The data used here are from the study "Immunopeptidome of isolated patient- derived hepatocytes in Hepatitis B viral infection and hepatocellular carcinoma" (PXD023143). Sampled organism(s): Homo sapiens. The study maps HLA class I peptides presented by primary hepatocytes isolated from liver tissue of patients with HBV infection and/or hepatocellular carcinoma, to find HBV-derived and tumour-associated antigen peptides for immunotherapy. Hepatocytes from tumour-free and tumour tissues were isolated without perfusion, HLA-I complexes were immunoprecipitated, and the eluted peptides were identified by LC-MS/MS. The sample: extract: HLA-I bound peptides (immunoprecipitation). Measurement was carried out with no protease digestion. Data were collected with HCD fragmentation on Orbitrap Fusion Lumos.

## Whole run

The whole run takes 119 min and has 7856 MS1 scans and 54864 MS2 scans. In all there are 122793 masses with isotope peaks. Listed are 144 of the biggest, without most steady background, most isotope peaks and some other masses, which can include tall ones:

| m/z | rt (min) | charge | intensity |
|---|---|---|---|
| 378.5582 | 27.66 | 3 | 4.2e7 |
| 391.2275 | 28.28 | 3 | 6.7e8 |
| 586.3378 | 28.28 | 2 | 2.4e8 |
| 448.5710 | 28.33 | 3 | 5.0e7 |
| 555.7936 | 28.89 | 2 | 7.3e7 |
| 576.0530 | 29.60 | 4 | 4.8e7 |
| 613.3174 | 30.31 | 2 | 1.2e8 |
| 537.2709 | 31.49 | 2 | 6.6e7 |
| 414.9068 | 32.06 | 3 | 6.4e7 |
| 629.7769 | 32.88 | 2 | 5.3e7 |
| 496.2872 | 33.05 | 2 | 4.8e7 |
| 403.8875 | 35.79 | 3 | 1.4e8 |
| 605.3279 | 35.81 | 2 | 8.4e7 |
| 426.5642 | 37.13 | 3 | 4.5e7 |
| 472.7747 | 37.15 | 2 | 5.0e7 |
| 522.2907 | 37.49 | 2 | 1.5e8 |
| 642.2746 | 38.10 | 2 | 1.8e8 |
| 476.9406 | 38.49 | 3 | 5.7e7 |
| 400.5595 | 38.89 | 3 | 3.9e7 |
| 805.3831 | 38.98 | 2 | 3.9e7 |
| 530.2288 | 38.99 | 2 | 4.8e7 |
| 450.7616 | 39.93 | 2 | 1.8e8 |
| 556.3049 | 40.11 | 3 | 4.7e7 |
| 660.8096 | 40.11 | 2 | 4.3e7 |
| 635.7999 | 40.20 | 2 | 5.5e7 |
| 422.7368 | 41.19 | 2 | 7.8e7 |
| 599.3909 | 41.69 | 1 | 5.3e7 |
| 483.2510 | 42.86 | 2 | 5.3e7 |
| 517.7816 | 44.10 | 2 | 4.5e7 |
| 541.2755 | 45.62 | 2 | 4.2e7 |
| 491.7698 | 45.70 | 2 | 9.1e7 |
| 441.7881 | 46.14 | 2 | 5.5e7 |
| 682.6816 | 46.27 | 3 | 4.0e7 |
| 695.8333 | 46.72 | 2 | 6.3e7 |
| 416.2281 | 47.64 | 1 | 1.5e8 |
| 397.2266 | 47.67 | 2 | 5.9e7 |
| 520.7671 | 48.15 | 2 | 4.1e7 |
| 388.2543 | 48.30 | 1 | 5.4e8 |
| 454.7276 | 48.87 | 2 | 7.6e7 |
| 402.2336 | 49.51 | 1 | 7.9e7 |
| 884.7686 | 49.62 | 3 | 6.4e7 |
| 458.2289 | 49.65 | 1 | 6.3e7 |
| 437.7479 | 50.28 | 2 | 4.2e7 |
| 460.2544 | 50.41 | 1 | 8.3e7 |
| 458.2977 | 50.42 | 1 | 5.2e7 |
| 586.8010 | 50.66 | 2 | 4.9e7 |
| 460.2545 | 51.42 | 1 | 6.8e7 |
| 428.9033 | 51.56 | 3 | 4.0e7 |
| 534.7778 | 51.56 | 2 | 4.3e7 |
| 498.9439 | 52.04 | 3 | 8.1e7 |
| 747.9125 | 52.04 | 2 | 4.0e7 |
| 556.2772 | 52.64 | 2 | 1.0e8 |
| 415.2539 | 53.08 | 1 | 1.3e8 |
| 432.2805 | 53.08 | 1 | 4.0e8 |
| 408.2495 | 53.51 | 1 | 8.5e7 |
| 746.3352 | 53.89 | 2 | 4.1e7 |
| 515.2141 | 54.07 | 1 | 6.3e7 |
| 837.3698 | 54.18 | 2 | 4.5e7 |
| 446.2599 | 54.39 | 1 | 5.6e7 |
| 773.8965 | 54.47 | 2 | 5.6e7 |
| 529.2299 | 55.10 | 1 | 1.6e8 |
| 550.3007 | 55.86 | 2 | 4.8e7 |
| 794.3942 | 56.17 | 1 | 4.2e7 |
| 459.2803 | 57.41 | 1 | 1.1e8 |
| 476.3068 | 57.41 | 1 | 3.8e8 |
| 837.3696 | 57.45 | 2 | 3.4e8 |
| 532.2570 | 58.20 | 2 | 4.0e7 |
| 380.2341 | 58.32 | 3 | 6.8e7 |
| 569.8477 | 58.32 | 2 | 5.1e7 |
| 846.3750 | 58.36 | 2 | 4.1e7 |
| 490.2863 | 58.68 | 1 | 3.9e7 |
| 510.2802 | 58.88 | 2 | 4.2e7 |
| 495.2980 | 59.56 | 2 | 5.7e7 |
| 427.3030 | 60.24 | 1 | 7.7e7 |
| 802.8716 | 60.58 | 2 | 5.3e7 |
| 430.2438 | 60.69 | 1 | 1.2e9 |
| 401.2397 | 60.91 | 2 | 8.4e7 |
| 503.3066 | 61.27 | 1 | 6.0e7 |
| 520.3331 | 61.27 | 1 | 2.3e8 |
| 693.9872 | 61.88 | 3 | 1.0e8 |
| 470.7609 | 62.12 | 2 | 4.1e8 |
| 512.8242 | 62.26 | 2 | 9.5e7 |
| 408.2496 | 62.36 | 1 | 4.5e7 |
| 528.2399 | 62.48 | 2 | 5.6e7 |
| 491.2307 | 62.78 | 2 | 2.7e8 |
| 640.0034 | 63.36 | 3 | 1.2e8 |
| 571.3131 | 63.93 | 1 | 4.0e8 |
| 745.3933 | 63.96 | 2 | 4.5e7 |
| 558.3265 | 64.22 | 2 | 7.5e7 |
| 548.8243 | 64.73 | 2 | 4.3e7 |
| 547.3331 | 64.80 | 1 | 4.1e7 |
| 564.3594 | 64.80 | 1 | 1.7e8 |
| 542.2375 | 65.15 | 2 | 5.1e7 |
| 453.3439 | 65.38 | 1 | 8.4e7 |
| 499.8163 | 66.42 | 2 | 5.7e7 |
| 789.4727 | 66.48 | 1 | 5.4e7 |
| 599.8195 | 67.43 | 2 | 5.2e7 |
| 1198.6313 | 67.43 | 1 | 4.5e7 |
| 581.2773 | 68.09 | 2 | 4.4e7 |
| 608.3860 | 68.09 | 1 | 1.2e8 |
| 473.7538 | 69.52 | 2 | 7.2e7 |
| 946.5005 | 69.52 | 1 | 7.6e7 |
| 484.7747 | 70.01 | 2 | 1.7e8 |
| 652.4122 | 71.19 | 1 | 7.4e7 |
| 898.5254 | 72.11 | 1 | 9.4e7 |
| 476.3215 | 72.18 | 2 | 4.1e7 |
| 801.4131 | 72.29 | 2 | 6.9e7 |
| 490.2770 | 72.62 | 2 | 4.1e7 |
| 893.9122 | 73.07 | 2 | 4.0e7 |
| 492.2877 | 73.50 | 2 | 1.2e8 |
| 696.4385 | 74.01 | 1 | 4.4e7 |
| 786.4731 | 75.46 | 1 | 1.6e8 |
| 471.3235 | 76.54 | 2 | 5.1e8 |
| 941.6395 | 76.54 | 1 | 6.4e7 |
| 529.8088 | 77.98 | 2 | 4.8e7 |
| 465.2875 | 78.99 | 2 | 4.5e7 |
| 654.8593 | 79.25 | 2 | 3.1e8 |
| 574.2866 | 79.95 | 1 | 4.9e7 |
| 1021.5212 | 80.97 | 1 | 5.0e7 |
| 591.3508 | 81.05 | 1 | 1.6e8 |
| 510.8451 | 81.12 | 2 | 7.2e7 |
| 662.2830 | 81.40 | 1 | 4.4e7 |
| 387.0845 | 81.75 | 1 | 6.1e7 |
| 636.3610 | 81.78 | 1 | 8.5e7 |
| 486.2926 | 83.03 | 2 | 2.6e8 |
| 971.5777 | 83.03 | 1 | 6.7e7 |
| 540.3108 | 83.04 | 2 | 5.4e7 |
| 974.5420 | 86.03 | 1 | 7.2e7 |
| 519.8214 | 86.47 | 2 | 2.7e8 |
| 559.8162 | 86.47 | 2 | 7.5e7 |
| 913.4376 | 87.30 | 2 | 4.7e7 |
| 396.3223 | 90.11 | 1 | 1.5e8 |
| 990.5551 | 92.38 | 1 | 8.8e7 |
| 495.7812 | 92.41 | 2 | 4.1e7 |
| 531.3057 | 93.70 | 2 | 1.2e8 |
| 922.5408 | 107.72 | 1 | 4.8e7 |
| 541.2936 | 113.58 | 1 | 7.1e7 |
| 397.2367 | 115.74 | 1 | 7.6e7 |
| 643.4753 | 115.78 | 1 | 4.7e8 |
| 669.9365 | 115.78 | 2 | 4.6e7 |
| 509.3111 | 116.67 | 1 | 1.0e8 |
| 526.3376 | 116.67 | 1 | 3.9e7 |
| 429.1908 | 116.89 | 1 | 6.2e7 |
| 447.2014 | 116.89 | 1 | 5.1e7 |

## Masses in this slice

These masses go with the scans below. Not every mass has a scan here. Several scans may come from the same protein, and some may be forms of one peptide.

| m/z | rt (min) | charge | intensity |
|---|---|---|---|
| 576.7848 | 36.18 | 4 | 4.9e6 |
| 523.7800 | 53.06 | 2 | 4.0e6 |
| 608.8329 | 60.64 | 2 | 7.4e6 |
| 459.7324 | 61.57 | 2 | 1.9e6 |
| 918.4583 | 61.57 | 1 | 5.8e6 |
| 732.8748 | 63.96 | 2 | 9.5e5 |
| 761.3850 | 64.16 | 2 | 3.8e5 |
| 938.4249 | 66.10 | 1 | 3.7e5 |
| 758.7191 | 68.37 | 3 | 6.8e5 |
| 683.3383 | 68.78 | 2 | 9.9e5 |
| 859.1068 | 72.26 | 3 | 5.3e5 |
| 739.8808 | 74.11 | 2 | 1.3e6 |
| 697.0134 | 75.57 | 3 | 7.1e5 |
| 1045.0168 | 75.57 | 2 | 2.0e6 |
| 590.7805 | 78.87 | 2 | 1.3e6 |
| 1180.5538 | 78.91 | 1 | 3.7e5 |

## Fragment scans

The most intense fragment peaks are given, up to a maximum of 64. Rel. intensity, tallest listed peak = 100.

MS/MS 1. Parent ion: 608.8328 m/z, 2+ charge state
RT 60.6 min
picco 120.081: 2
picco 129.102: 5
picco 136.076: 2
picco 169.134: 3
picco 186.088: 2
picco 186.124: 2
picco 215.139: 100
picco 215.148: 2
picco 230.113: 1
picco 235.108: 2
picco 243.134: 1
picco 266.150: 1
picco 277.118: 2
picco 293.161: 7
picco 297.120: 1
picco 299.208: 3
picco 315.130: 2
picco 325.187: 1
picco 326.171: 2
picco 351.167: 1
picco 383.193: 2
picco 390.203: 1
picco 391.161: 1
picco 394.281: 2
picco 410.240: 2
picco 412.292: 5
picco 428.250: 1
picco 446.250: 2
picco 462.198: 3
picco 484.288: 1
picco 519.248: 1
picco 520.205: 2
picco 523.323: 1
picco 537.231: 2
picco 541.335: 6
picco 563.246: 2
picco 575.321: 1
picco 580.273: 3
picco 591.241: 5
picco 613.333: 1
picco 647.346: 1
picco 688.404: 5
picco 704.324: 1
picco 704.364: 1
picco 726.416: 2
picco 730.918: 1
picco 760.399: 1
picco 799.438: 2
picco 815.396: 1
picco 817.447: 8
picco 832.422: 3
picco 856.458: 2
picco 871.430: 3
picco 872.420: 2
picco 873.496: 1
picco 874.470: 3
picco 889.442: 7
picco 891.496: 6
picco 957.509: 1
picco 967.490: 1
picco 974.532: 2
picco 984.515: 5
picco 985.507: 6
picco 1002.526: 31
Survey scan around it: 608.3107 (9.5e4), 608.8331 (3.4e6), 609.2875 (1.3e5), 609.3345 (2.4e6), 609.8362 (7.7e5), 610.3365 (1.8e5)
Likeliest peptide: LGKIEFEGQPV 99%
From: Carbamoyl-phosphate synthase [ammonia], mitochondrial (CPS1, P31327)
Matched peaks: 120.081 is imm(F); 186.088 is internal-GQ; 186.124 is internal-GK; 215.139 is y2; 243.134 is internal-IE; 277.118 is internal-EF; 297.120 is internal-EGQ-H2O; 299.208 is b3; 315.130 is internal-EGQ; 325.187 is y3-H2O; 326.171 is y3-NH3; 383.193 is y4-NH3; 390.203 is internal-IEF; 394.281 is b4-H2O; 412.292 is b4; 428.250 is internal-GKIE; 462.198 is internal-FEGQ; 519.248 is internal-IEFE; 523.323 is b5-H2O; 541.335 is b5; 688.404 is b6; 799.438 is b7-H2O; 817.447 is b7; 856.458 is b8-H2O; 874.470 is b8; 974.532 is a9; 984.515 is b9-H2O; 985.507 is b9-NH3; 1002.526 is b9

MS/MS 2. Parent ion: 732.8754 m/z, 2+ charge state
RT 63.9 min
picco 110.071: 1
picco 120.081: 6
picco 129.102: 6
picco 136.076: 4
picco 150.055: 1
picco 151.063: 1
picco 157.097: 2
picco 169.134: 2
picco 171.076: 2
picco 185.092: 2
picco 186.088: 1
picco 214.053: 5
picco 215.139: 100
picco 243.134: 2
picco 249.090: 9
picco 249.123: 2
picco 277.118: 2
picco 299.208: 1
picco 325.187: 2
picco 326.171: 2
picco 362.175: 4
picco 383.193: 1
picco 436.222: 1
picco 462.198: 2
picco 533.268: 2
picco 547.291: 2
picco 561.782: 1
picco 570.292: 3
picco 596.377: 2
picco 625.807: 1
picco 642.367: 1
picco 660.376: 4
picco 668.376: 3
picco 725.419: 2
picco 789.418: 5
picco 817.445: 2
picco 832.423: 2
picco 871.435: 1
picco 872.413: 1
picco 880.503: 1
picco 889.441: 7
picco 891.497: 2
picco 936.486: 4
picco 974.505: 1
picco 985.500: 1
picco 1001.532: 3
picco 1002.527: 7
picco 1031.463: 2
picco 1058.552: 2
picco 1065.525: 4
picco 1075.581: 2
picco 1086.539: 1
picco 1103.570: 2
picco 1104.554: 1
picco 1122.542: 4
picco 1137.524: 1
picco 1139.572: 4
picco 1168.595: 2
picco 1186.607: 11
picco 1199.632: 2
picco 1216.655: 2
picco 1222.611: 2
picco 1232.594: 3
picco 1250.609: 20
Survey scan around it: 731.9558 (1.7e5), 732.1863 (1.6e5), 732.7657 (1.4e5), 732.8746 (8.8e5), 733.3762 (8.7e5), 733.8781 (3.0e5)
Relative to scan 1, this peptide measures about 248.09 Da heavier. The peaks in common include that scan's y2. Moved by the same mass: that scan's b3 to 547.291 (b5 here), b4 to 660.376 (b6 here), b5 to 789.418 (b7 here), b6 to 936.486 (b8 here), b7 to 1065.525 (b9 here).
Likeliest peptide: TM(ox)LGKIEFEGQPV 99%
From: Carbamoyl-phosphate synthase [ammonia], mitochondrial (CPS1, P31327)
Matched peaks: 120.081 is imm(F); 185.092 is b2-CH4SO; 186.088 is internal-GQ; 215.139 is y2; 243.134 is internal-IE; 249.090 is b2; 249.123 is internal-EF-CO; 277.118 is internal-EF; 299.208 is internal-LGK; 325.187 is y3-H2O; 326.171 is y3-NH3; 362.175 is b3; 383.193 is y4-NH3; 462.198 is internal-FEGQ; 533.268 is b9^2; 547.291 is b5; 561.782 is b10^2; 596.377 is b6-CH4SO; 625.807 is b11^2; 642.367 is b6-H2O; 660.376 is b6; 725.419 is b7-CH4SO; 789.418 is b7; 936.486 is b8; 1001.532 is b9-CH4SO; 1058.552 is b10-CH4SO; 1065.525 is b9; 1086.539 is y10-NH3; 1103.570 is y10; 1122.542 is b10; 1186.607 is b11-CH4SO; 1199.632 is y11-NH3; 1216.655 is y11; 1222.611 is a11; 1232.594 is b11-H2O; 1250.609 is b11

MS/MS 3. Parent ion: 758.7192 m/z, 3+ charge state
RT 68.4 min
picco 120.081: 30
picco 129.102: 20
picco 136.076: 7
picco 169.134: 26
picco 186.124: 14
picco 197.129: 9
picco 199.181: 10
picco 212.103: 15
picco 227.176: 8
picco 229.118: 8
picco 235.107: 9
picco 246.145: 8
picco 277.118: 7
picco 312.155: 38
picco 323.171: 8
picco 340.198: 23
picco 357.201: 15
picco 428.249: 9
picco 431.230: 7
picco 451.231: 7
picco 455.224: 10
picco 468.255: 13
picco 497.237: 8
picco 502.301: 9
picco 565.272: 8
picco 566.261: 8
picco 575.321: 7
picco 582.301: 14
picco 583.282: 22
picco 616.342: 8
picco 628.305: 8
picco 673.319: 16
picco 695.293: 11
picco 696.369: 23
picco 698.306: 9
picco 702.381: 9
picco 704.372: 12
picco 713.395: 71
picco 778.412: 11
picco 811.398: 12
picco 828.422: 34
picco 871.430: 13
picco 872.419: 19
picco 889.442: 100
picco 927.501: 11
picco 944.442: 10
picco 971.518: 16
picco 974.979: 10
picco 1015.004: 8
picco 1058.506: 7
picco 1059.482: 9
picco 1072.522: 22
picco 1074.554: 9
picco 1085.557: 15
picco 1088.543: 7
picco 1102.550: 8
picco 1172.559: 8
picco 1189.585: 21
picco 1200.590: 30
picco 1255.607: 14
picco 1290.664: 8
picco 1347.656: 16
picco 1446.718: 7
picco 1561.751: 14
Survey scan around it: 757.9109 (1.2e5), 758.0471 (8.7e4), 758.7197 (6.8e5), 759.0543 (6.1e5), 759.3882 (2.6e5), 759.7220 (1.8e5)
Likeliest peptide: GKIEFEGQPVDFVDPNKQNL 99%
From: Carbamoyl-phosphate synthase [ammonia], mitochondrial (CPS1, P31327)
Matched peaks: 120.081 is imm(F); 169.134 is internal-PV-CO; 186.124 is b2; 197.129 is internal-PV; 212.103 is internal-PN; 229.118 is y2-NH3; 246.145 is y2; 277.118 is internal-EF; 312.155 is internal-PVD; 340.198 is internal-PNK; 357.201 is y6^2; 428.249 is b4; 455.224 is internal-DPNK; 468.255 is internal-PNKQ; 502.301 is y4; 575.321 is b5; 582.301 is internal-PNKQN; 616.342 is y5; 673.319 is internal-PVDFVD; 696.369 is y6-NH3; 713.395 is y6; 811.398 is y7-NH3; 828.422 is y7; 871.430 is b8-H2O; 872.419 is b8-NH3; 889.442 is b8; 1015.004 is b18^2; 1074.554 is y9; 1085.557 is b10; 1172.559 is y10-NH3; 1189.585 is y10; 1200.590 is b11; 1347.656 is b12; 1446.718 is b13; 1561.751 is b14

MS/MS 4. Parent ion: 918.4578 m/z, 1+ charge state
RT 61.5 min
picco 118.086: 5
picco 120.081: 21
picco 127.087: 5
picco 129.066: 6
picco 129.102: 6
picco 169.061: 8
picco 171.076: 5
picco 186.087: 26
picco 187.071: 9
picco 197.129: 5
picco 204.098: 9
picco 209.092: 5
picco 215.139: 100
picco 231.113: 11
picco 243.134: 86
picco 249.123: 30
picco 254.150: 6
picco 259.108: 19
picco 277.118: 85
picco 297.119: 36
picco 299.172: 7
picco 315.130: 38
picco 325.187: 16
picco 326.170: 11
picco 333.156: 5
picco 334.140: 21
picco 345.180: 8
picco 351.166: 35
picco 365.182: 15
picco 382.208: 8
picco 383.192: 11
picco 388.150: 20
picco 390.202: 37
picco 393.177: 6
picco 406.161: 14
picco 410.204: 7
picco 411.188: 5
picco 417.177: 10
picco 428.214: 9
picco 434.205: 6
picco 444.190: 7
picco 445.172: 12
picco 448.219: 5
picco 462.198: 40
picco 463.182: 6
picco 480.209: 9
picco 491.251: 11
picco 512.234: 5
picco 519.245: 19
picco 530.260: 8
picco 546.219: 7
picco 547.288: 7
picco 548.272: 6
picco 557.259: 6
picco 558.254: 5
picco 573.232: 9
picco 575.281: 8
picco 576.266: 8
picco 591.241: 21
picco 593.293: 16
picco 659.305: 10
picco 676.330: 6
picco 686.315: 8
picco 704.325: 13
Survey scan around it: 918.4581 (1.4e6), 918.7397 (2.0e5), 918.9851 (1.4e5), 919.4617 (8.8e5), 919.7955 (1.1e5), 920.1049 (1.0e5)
Against scan 1, the neutral mass is about 298.20 Da lighter. The peaks in common include that scan's y2. Moved by the same mass: scan 1's b5 to 243.134 (b2 here), b6 to 390.202 (b3 here), b7 to 519.245 (b4 here), b8 to 576.266 (b5 here), b9 to 704.325 (b6 here).
Likeliest peptide: IEFEGQPV 99%
From: Carbamoyl-phosphate synthase [ammonia], mitochondrial (CPS1, P31327)
Matched peaks: 118.086 is y1; 120.081 is imm(F); 197.129 is y2-H2O; 215.139 is y2; 243.134 is b2; 297.119 is internal-EGQ-H2O; 315.130 is internal-EGQ; 325.187 is y3-H2O; 334.140 is internal-FEG; 382.208 is y4-H2O; 383.192 is y4-NH3; 388.150 is internal-EFE-H2O; 390.202 is b3; 406.161 is internal-EFE; 462.198 is internal-FEGQ; 463.182 is internal-EFEG; 491.251 is a4; 512.234 is y5-NH3; 519.245 is b4; 548.272 is a5; 558.254 is b5-H2O; 576.266 is b5; 659.305 is y6-NH3; 676.330 is y6; 686.315 is b6-H2O; 704.325 is b6

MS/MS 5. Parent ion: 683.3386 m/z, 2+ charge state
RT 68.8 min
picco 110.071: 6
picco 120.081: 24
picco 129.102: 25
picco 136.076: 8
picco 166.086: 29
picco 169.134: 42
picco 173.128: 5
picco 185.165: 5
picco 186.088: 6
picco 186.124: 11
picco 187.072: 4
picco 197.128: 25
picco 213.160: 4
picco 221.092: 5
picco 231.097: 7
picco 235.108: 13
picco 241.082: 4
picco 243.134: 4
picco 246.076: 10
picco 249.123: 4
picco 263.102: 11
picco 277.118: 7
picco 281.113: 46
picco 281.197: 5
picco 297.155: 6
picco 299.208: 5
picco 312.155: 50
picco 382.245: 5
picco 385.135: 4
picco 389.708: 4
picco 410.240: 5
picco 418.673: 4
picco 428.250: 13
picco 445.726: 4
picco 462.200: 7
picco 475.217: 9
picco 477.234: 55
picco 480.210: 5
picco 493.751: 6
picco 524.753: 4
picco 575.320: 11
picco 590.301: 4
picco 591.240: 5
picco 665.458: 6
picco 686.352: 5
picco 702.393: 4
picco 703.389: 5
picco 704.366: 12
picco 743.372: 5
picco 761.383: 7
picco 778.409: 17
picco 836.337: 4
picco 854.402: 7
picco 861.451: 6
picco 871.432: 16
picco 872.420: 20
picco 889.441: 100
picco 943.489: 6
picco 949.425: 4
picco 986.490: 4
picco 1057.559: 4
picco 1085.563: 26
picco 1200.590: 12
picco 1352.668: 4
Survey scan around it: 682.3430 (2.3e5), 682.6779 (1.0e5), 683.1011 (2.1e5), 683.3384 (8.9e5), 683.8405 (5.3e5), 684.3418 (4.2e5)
Against scan 3, the neutral mass is about 908.47 Da lighter. The peaks in common include scan 3's b2, b4, b5, b8, b10 and b11. Shifted by that mass: that scan's y9 to 166.086 (y1 here), y10 to 281.113 (y2 here).
Likeliest peptide: GKIEFEGQPVDF 99%
From: Carbamoyl-phosphate synthase [ammonia], mitochondrial (CPS1, P31327)
Matched peaks: 120.081 is imm(F); 166.086 is y1; 169.134 is internal-PV-CO; 186.088 is internal-GQ; 186.124 is b2; 187.072 is internal-EG; 197.128 is internal-PV; 243.134 is internal-IE; 249.123 is internal-EF-CO; 263.102 is y2-H2O; 277.118 is internal-EF; 281.113 is y2; 281.197 is b3-H2O; 299.208 is b3; 312.155 is internal-PVD; 410.240 is b4-H2O; 428.250 is b4; 462.200 is internal-FEGQ; 477.234 is y4; 493.751 is b9^2; 575.320 is b5; 686.352 is b6-H2O; 704.366 is b6; 743.372 is b7-H2O; 761.383 is b7; 861.451 is a8; 871.432 is b8-H2O; 872.420 is b8-NH3; 889.441 is b8; 986.490 is b9; 1085.563 is b10; 1200.590 is b11

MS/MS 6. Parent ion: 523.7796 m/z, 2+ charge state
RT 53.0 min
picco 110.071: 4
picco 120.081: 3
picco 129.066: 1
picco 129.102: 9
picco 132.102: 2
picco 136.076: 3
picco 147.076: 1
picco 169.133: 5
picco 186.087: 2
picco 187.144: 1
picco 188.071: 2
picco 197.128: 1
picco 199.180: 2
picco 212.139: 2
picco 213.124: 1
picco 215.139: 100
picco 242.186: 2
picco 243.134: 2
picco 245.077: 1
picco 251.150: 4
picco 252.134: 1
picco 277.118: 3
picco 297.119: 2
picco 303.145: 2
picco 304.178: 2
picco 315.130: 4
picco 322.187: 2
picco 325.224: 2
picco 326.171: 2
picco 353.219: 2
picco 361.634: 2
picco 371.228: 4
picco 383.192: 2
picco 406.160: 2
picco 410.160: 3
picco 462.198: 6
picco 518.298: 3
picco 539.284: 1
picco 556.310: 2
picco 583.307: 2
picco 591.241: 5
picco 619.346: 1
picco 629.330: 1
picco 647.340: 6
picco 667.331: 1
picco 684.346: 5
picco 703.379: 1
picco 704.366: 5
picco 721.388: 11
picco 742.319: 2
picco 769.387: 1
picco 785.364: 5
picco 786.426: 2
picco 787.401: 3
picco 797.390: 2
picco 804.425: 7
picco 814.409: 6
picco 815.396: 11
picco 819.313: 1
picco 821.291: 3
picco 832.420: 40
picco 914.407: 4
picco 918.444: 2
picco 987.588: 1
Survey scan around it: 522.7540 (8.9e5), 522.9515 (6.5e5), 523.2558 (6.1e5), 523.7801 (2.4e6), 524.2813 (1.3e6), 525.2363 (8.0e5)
Compared with scan 4, this peptide measures about 128.09 Da heavier. The peaks in common include scan 4's y2. Moved by the same mass: that scan's b2 to 371.228 (b3 here), b3 to 518.298 (b4 here), b4 to 647.340 (b5 here), b5 to 704.366 (b6 here), b6 to 832.420 (b7 here).
Likeliest peptide: KIEFEGQPV 99%
From: Carbamoyl-phosphate synthase [ammonia], mitochondrial (CPS1, P31327)
Matched peaks: 120.081 is imm(F); 186.087 is internal-GQ; 197.128 is y2-H2O; 215.139 is y2; 242.186 is b2; 243.134 is internal-IE; 277.118 is internal-EF; 297.119 is internal-EGQ-H2O; 315.130 is internal-EGQ; 326.171 is y3-NH3; 353.219 is b3-H2O; 371.228 is b3; 383.192 is y4-NH3; 406.160 is internal-EFE; 462.198 is internal-FEGQ; 518.298 is b4; 619.346 is a5; 629.330 is b5-H2O; 647.340 is b5; 704.366 is b6; 804.425 is a7; 814.409 is b7-H2O; 815.396 is b7-NH3; 832.420 is b7

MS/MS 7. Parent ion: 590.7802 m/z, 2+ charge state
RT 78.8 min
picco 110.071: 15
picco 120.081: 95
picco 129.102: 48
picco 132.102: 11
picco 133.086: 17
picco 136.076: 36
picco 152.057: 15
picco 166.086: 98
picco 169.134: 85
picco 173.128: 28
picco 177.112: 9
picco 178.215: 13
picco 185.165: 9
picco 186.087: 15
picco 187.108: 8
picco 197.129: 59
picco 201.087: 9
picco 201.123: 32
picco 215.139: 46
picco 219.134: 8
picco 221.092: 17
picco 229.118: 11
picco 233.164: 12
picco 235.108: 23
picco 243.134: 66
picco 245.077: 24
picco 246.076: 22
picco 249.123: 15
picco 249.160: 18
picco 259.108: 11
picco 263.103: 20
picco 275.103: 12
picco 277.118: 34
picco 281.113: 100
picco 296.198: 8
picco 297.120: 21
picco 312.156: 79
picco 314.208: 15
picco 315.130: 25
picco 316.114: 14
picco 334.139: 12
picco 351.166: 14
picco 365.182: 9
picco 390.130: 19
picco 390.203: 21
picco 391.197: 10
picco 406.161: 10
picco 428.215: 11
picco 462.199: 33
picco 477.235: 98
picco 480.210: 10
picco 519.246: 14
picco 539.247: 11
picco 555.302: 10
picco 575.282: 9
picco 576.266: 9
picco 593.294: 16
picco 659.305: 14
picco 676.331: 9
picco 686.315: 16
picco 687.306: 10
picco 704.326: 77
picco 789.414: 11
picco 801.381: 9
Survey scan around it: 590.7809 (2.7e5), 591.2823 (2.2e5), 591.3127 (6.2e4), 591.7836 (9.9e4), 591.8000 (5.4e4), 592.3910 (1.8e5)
Compared with scan 5, the neutral mass is about 185.12 Da lighter. The peaks in common include scan 5's y1, y2 and y4. Shifted by that mass: scan 5's b4 to 243.134 (b2 here), b5 to 390.203 (b3 here), b6 to 519.246 (b4 here), b7 to 576.266 (b5 here), b8 to 704.326 (b6 here).
Likeliest peptide: IEFEGQPVDF 99%
From: Carbamoyl-phosphate synthase [ammonia], mitochondrial (CPS1, P31327)
Matched peaks: 120.081 is imm(F); 166.086 is y1; 169.134 is internal-PV-CO; 186.087 is internal-GQ; 197.129 is internal-PV; 215.139 is a2; 243.134 is b2; 249.123 is internal-EF-CO; 259.108 is internal-EF-H2O; 263.103 is y2-H2O; 277.118 is internal-EF; 281.113 is y2; 297.120 is internal-EGQ-H2O; 312.156 is internal-PVD; 315.130 is internal-EGQ; 334.139 is internal-FEG; 390.203 is b3; 406.161 is internal-EFE; 462.199 is internal-FEGQ; 477.235 is y4; 519.246 is b4; 576.266 is b5; 676.331 is a6; 686.315 is b6-H2O; 687.306 is b6-NH3; 704.326 is b6; 801.381 is b7

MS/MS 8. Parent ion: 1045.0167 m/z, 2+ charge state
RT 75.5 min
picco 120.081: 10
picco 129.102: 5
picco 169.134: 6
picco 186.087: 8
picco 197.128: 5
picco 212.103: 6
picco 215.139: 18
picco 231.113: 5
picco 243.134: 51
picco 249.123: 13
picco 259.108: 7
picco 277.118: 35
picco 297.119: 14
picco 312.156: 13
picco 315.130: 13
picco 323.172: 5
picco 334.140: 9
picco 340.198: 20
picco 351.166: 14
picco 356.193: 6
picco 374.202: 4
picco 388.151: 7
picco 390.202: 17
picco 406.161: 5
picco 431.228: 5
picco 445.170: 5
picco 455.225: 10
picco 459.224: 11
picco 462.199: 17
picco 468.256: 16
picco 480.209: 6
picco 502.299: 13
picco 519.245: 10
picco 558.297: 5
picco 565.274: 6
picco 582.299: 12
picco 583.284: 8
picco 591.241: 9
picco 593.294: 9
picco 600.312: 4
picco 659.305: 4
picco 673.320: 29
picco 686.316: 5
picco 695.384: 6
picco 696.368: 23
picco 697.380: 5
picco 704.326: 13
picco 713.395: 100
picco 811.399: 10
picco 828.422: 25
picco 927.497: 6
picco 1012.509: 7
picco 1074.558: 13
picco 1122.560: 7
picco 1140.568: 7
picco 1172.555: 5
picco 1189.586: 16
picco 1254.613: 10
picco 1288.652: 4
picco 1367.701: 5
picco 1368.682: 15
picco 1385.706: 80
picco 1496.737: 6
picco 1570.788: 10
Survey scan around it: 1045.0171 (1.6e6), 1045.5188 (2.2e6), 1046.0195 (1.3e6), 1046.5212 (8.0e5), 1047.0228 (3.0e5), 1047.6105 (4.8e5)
Against scan 3, the neutral mass is about 185.12 Da lighter. Shared peaks include scan 3's y4, y6, y7, y9 and y10. Shifted by that mass: that scan's b4 to 243.134 (b2 here), b5 to 390.202 (b3 here), b8 to 704.326 (b6 here).
Likeliest peptide: IEFEGQPVDFVDPNKQNL 99%
From: Carbamoyl-phosphate synthase [ammonia], mitochondrial (CPS1, P31327)
Matched peaks: 120.081 is imm(F); 169.134 is internal-PV-CO; 186.087 is internal-GQ; 197.128 is internal-PV; 212.103 is internal-PN; 215.139 is a2; 243.134 is b2; 249.123 is internal-EF-CO; 259.108 is internal-EF-H2O; 277.118 is internal-EF; 297.119 is internal-EGQ-H2O; 312.156 is internal-PVD; 315.130 is internal-EGQ; 334.140 is internal-FEG; 340.198 is internal-PNK; 356.193 is y3-H2O; 374.202 is y3; 388.151 is internal-EFE-H2O; 390.202 is b3; 406.161 is internal-EFE; 455.225 is internal-DPNK; 459.224 is internal-PVDF; 462.199 is internal-FEGQ; 468.256 is internal-PNKQ; 502.299 is y4; 519.245 is b4; 558.297 is internal-PVDFV; 582.299 is internal-PNKQN; 673.320 is internal-PVDFVD; 686.316 is b6-H2O; 696.368 is y6-NH3; 704.326 is b6; 713.395 is y6; 811.399 is y7-NH3; 828.422 is y7; 927.497 is y8; 1074.558 is y9; 1172.555 is y10-NH3; 1189.586 is y10; 1288.652 is y11; 1367.701 is y12-H2O; 1368.682 is y12-NH3; 1385.706 is y12; 1496.737 is y13-NH3; 1570.788 is y14

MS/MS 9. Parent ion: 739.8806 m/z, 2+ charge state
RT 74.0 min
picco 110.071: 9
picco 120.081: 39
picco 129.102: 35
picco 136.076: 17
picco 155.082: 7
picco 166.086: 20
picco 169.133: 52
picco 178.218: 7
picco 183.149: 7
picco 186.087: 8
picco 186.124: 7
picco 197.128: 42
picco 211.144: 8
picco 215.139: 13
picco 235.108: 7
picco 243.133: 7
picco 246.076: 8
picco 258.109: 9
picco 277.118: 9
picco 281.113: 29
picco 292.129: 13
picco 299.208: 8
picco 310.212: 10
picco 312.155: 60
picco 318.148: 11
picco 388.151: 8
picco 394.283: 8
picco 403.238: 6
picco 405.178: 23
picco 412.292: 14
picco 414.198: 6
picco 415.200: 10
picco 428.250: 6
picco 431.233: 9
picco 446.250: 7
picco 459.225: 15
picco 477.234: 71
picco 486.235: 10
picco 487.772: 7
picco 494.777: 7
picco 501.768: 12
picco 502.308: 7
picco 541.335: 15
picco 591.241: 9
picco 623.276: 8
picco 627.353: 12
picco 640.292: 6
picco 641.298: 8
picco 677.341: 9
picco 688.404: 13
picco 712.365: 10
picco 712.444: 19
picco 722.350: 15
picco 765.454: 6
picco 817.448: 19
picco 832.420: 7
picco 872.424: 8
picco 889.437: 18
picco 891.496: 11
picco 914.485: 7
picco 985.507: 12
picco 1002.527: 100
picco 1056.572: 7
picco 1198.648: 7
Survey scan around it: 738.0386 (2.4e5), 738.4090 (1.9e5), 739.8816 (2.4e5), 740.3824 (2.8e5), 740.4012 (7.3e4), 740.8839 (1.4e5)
Relative to scan 5, the neutral mass is about 113.08 Da heavier. The peaks in common include that scan's y1, y2 and y4. Shifted by that mass: scan 5's b2 to 299.208 (b3 here), b3 to 412.292 (b4 here), b4 to 541.335 (b5 here), b5 to 688.404 (b6 here), b6 to 817.448 (b7 here).
Likeliest peptide: LGKIEFEGQPVDF 99%
From: Carbamoyl-phosphate synthase [ammonia], mitochondrial (CPS1, P31327)
Matched peaks: 120.081 is imm(F); 166.086 is y1; 281.113 is y2; 299.208 is b3; 312.155 is internal-PVD; 394.283 is b4-H2O; 412.292 is b4; 428.250 is internal-GKIE; 459.225 is y4-H2O; 477.234 is y4; 501.768 is b9^2; 541.335 is b5; 688.404 is b6; 817.448 is b7; 985.507 is b9-NH3; 1002.527 is b9; 1198.648 is b11

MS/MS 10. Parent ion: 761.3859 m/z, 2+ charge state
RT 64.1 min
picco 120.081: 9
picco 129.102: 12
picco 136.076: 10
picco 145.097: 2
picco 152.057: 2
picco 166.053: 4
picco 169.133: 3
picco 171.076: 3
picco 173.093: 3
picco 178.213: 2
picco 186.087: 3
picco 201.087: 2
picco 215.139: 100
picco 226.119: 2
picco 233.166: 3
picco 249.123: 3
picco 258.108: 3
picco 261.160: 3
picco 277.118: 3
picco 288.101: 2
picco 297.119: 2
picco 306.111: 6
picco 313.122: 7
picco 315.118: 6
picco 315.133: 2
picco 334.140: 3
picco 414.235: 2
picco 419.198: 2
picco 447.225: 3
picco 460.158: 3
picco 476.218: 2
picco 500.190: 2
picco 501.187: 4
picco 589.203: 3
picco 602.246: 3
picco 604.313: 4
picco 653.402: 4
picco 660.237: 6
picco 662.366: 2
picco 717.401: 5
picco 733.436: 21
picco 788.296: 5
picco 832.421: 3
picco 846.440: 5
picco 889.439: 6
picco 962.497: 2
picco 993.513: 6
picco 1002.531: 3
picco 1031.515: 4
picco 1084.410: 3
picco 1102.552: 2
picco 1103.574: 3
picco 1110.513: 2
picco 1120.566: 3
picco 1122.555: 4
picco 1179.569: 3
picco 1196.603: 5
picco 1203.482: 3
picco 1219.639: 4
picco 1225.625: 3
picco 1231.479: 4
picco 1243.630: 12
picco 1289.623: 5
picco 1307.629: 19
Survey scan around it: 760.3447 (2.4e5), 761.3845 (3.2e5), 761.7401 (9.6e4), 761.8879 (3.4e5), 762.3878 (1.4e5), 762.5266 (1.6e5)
Relative to scan 2, the neutral mass is about 57.02 Da heavier. Shared peaks include that scan's y2 and y10. Moved by the same mass: scan 2's b2 to 306.111 (b3 here), b3 to 419.198 (b4 here), b5 to 604.313 (b6 here), b6 to 717.401 (b7 here), b7 to 846.440 (b8 here).
Likeliest peptide: GTM(ox)LGKIEFEGQPV 99%
From: Carbamoyl-phosphate synthase [ammonia], mitochondrial (CPS1, P31327)
Matched peaks: 120.081 is imm(F); 186.087 is internal-GQ; 215.139 is y2; 226.119 is internal-QP; 249.123 is internal-EF-CO; 277.118 is internal-EF; 288.101 is b3-H2O; 297.119 is internal-EGQ-H2O; 306.111 is b3; 315.133 is internal-EGQ; 334.140 is internal-FEG; 419.198 is b4; 476.218 is b5; 604.313 is b6; 653.402 is b7-CH4SO; 717.401 is b7; 846.440 is b8; 993.513 is b9; 1103.574 is y10; 1122.555 is b10; 1179.569 is b11; 1243.630 is b12-CH4SO; 1289.623 is b12-H2O; 1307.629 is b12

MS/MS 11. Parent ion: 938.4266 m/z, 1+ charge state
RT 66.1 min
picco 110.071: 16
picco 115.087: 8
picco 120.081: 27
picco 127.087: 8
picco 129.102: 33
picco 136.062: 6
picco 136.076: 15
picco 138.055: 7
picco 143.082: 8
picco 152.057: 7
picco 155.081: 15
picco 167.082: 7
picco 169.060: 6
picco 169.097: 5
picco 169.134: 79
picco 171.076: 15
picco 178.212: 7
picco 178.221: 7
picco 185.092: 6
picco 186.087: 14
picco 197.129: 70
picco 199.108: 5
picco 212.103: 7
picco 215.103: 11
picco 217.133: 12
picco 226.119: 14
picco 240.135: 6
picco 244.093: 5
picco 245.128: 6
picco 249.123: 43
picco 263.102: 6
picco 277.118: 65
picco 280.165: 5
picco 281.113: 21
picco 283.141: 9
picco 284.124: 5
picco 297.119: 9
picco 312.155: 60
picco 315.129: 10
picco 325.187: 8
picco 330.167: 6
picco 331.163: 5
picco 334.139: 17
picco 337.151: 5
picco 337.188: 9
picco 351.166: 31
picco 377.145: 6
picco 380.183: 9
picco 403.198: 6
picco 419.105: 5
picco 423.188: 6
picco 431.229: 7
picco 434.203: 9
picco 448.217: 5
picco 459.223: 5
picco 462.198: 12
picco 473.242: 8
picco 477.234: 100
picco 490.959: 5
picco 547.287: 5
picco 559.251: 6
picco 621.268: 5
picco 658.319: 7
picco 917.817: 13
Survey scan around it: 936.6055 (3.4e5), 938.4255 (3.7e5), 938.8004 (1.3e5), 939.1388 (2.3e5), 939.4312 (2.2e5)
Against scan 7, this peptide measures about 242.13 Da lighter. Recurring here: scan 7's y2 and y4. Shifted by that mass: scan 7's b4 to 277.118 (b2 here), b5 to 334.139 (b3 here), b6 to 462.198 (b4 here), b7 to 559.251 (b5 here).
Likeliest peptide: FEGQPVDF 99%
From: Carbamoyl-phosphate synthase [ammonia], mitochondrial (CPS1, P31327)
Matched peaks: 120.081 is imm(F); 249.123 is a2; 263.102 is y2-H2O; 277.118 is b2; 281.113 is y2; 283.141 is internal-GQP; 297.119 is internal-EGQ-H2O; 312.155 is internal-PVD; 315.129 is internal-EGQ; 325.187 is internal-QPV; 334.139 is b3; 380.183 is y3; 434.203 is a4; 459.223 is y4-H2O; 462.198 is b4; 477.234 is y4; 559.251 is b5; 658.319 is b6

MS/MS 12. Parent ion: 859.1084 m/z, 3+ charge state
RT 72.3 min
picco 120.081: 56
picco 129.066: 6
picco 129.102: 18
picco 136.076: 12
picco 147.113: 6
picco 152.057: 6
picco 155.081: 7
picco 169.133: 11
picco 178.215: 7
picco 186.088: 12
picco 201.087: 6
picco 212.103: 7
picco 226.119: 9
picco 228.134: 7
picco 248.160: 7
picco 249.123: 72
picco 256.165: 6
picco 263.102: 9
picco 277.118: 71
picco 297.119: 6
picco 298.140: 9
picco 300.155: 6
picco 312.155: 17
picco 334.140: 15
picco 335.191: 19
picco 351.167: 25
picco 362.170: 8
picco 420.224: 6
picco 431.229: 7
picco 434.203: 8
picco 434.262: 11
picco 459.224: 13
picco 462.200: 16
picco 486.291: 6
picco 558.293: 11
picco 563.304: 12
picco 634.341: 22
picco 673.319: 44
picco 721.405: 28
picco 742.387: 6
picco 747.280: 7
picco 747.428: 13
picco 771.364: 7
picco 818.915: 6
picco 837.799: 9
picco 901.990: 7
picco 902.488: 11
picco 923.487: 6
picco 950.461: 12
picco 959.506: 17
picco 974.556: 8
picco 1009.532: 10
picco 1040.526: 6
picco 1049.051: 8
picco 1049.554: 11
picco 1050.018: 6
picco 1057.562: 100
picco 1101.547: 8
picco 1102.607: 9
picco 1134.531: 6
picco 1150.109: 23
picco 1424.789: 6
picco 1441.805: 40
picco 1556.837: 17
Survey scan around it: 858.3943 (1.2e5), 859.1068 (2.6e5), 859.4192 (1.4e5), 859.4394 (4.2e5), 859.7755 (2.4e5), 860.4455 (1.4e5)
Relative to scan 11, this peptide measures about 1636.88 Da heavier. Shared peaks include that scan's b2, b3 and b4.
Likeliest peptide: FEGQPVDFVDPNKQNLIAEVSTK 99%
From: Carbamoyl-phosphate synthase [ammonia], mitochondrial (CPS1, P31327)
Matched peaks: 120.081 is imm(F); 129.102 is y1-H2O; 147.113 is y1; 186.088 is internal-GQ; 201.087 is internal-AE; 212.103 is internal-PN; 226.119 is internal-QP; 228.134 is internal-NL; 248.160 is y2; 249.123 is a2; 263.102 is internal-DF; 277.118 is b2; 300.155 is internal-AEV; 312.155 is internal-PVD; 334.140 is b3; 335.191 is y3; 362.170 is internal-VDF; 434.203 is a4; 434.262 is y4; 459.224 is internal-PVDF; 462.200 is b4; 558.293 is internal-PVDFV; 563.304 is y5; 634.341 is y6; 673.319 is internal-PVDFVD; 721.405 is y13^2; 747.428 is y7; 901.990 is y16^2; 902.488 is y16^2+i; 959.506 is y17^2; 974.556 is y9; 1049.051 is y19-NH3^2; 1049.554 is y19-NH3^2+i; 1057.562 is y19^2; 1102.607 is y10; 1150.109 is y21^2; 1424.789 is y13-NH3; 1441.805 is y13; 1556.837 is y14

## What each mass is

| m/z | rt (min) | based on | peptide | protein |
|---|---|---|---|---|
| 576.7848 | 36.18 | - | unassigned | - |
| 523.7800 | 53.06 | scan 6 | KIEFEGQPV | CPS1 |
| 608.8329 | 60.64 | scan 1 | LGKIEFEGQPV | CPS1 |
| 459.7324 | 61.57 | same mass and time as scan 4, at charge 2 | IEFEGQPV | CPS1 |
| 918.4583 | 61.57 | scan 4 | IEFEGQPV | CPS1 |
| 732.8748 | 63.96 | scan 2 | TM(ox)LGKIEFEGQPV | CPS1 |
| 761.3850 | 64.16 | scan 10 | GTM(ox)LGKIEFEGQPV | CPS1 |
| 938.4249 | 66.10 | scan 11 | FEGQPVDF | CPS1 |
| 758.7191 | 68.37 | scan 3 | GKIEFEGQPVDFVDPNKQNL | CPS1 |
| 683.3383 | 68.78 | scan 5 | GKIEFEGQPVDF | CPS1 |
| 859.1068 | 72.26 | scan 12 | FEGQPVDFVDPNKQNLIAEVSTK | CPS1 |
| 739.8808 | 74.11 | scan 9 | LGKIEFEGQPVDF | CPS1 |
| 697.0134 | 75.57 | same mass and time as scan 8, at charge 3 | IEFEGQPVDFVDPNKQNL | CPS1 |
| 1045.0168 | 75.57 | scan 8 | IEFEGQPVDFVDPNKQNL | CPS1 |
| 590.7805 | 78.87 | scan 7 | IEFEGQPVDF | CPS1 |
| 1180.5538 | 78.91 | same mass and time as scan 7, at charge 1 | IEFEGQPVDF | CPS1 |

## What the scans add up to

- Scans 1, 2, 3, 4, 5, 6, 7, 8, 9, 10, 11 and 12: 12 peptides of Carbamoyl-phosphate synthase [ammonia], mitochondrial (CPS1, P31327). These scans cover residues 177-207 of its 1500 residues.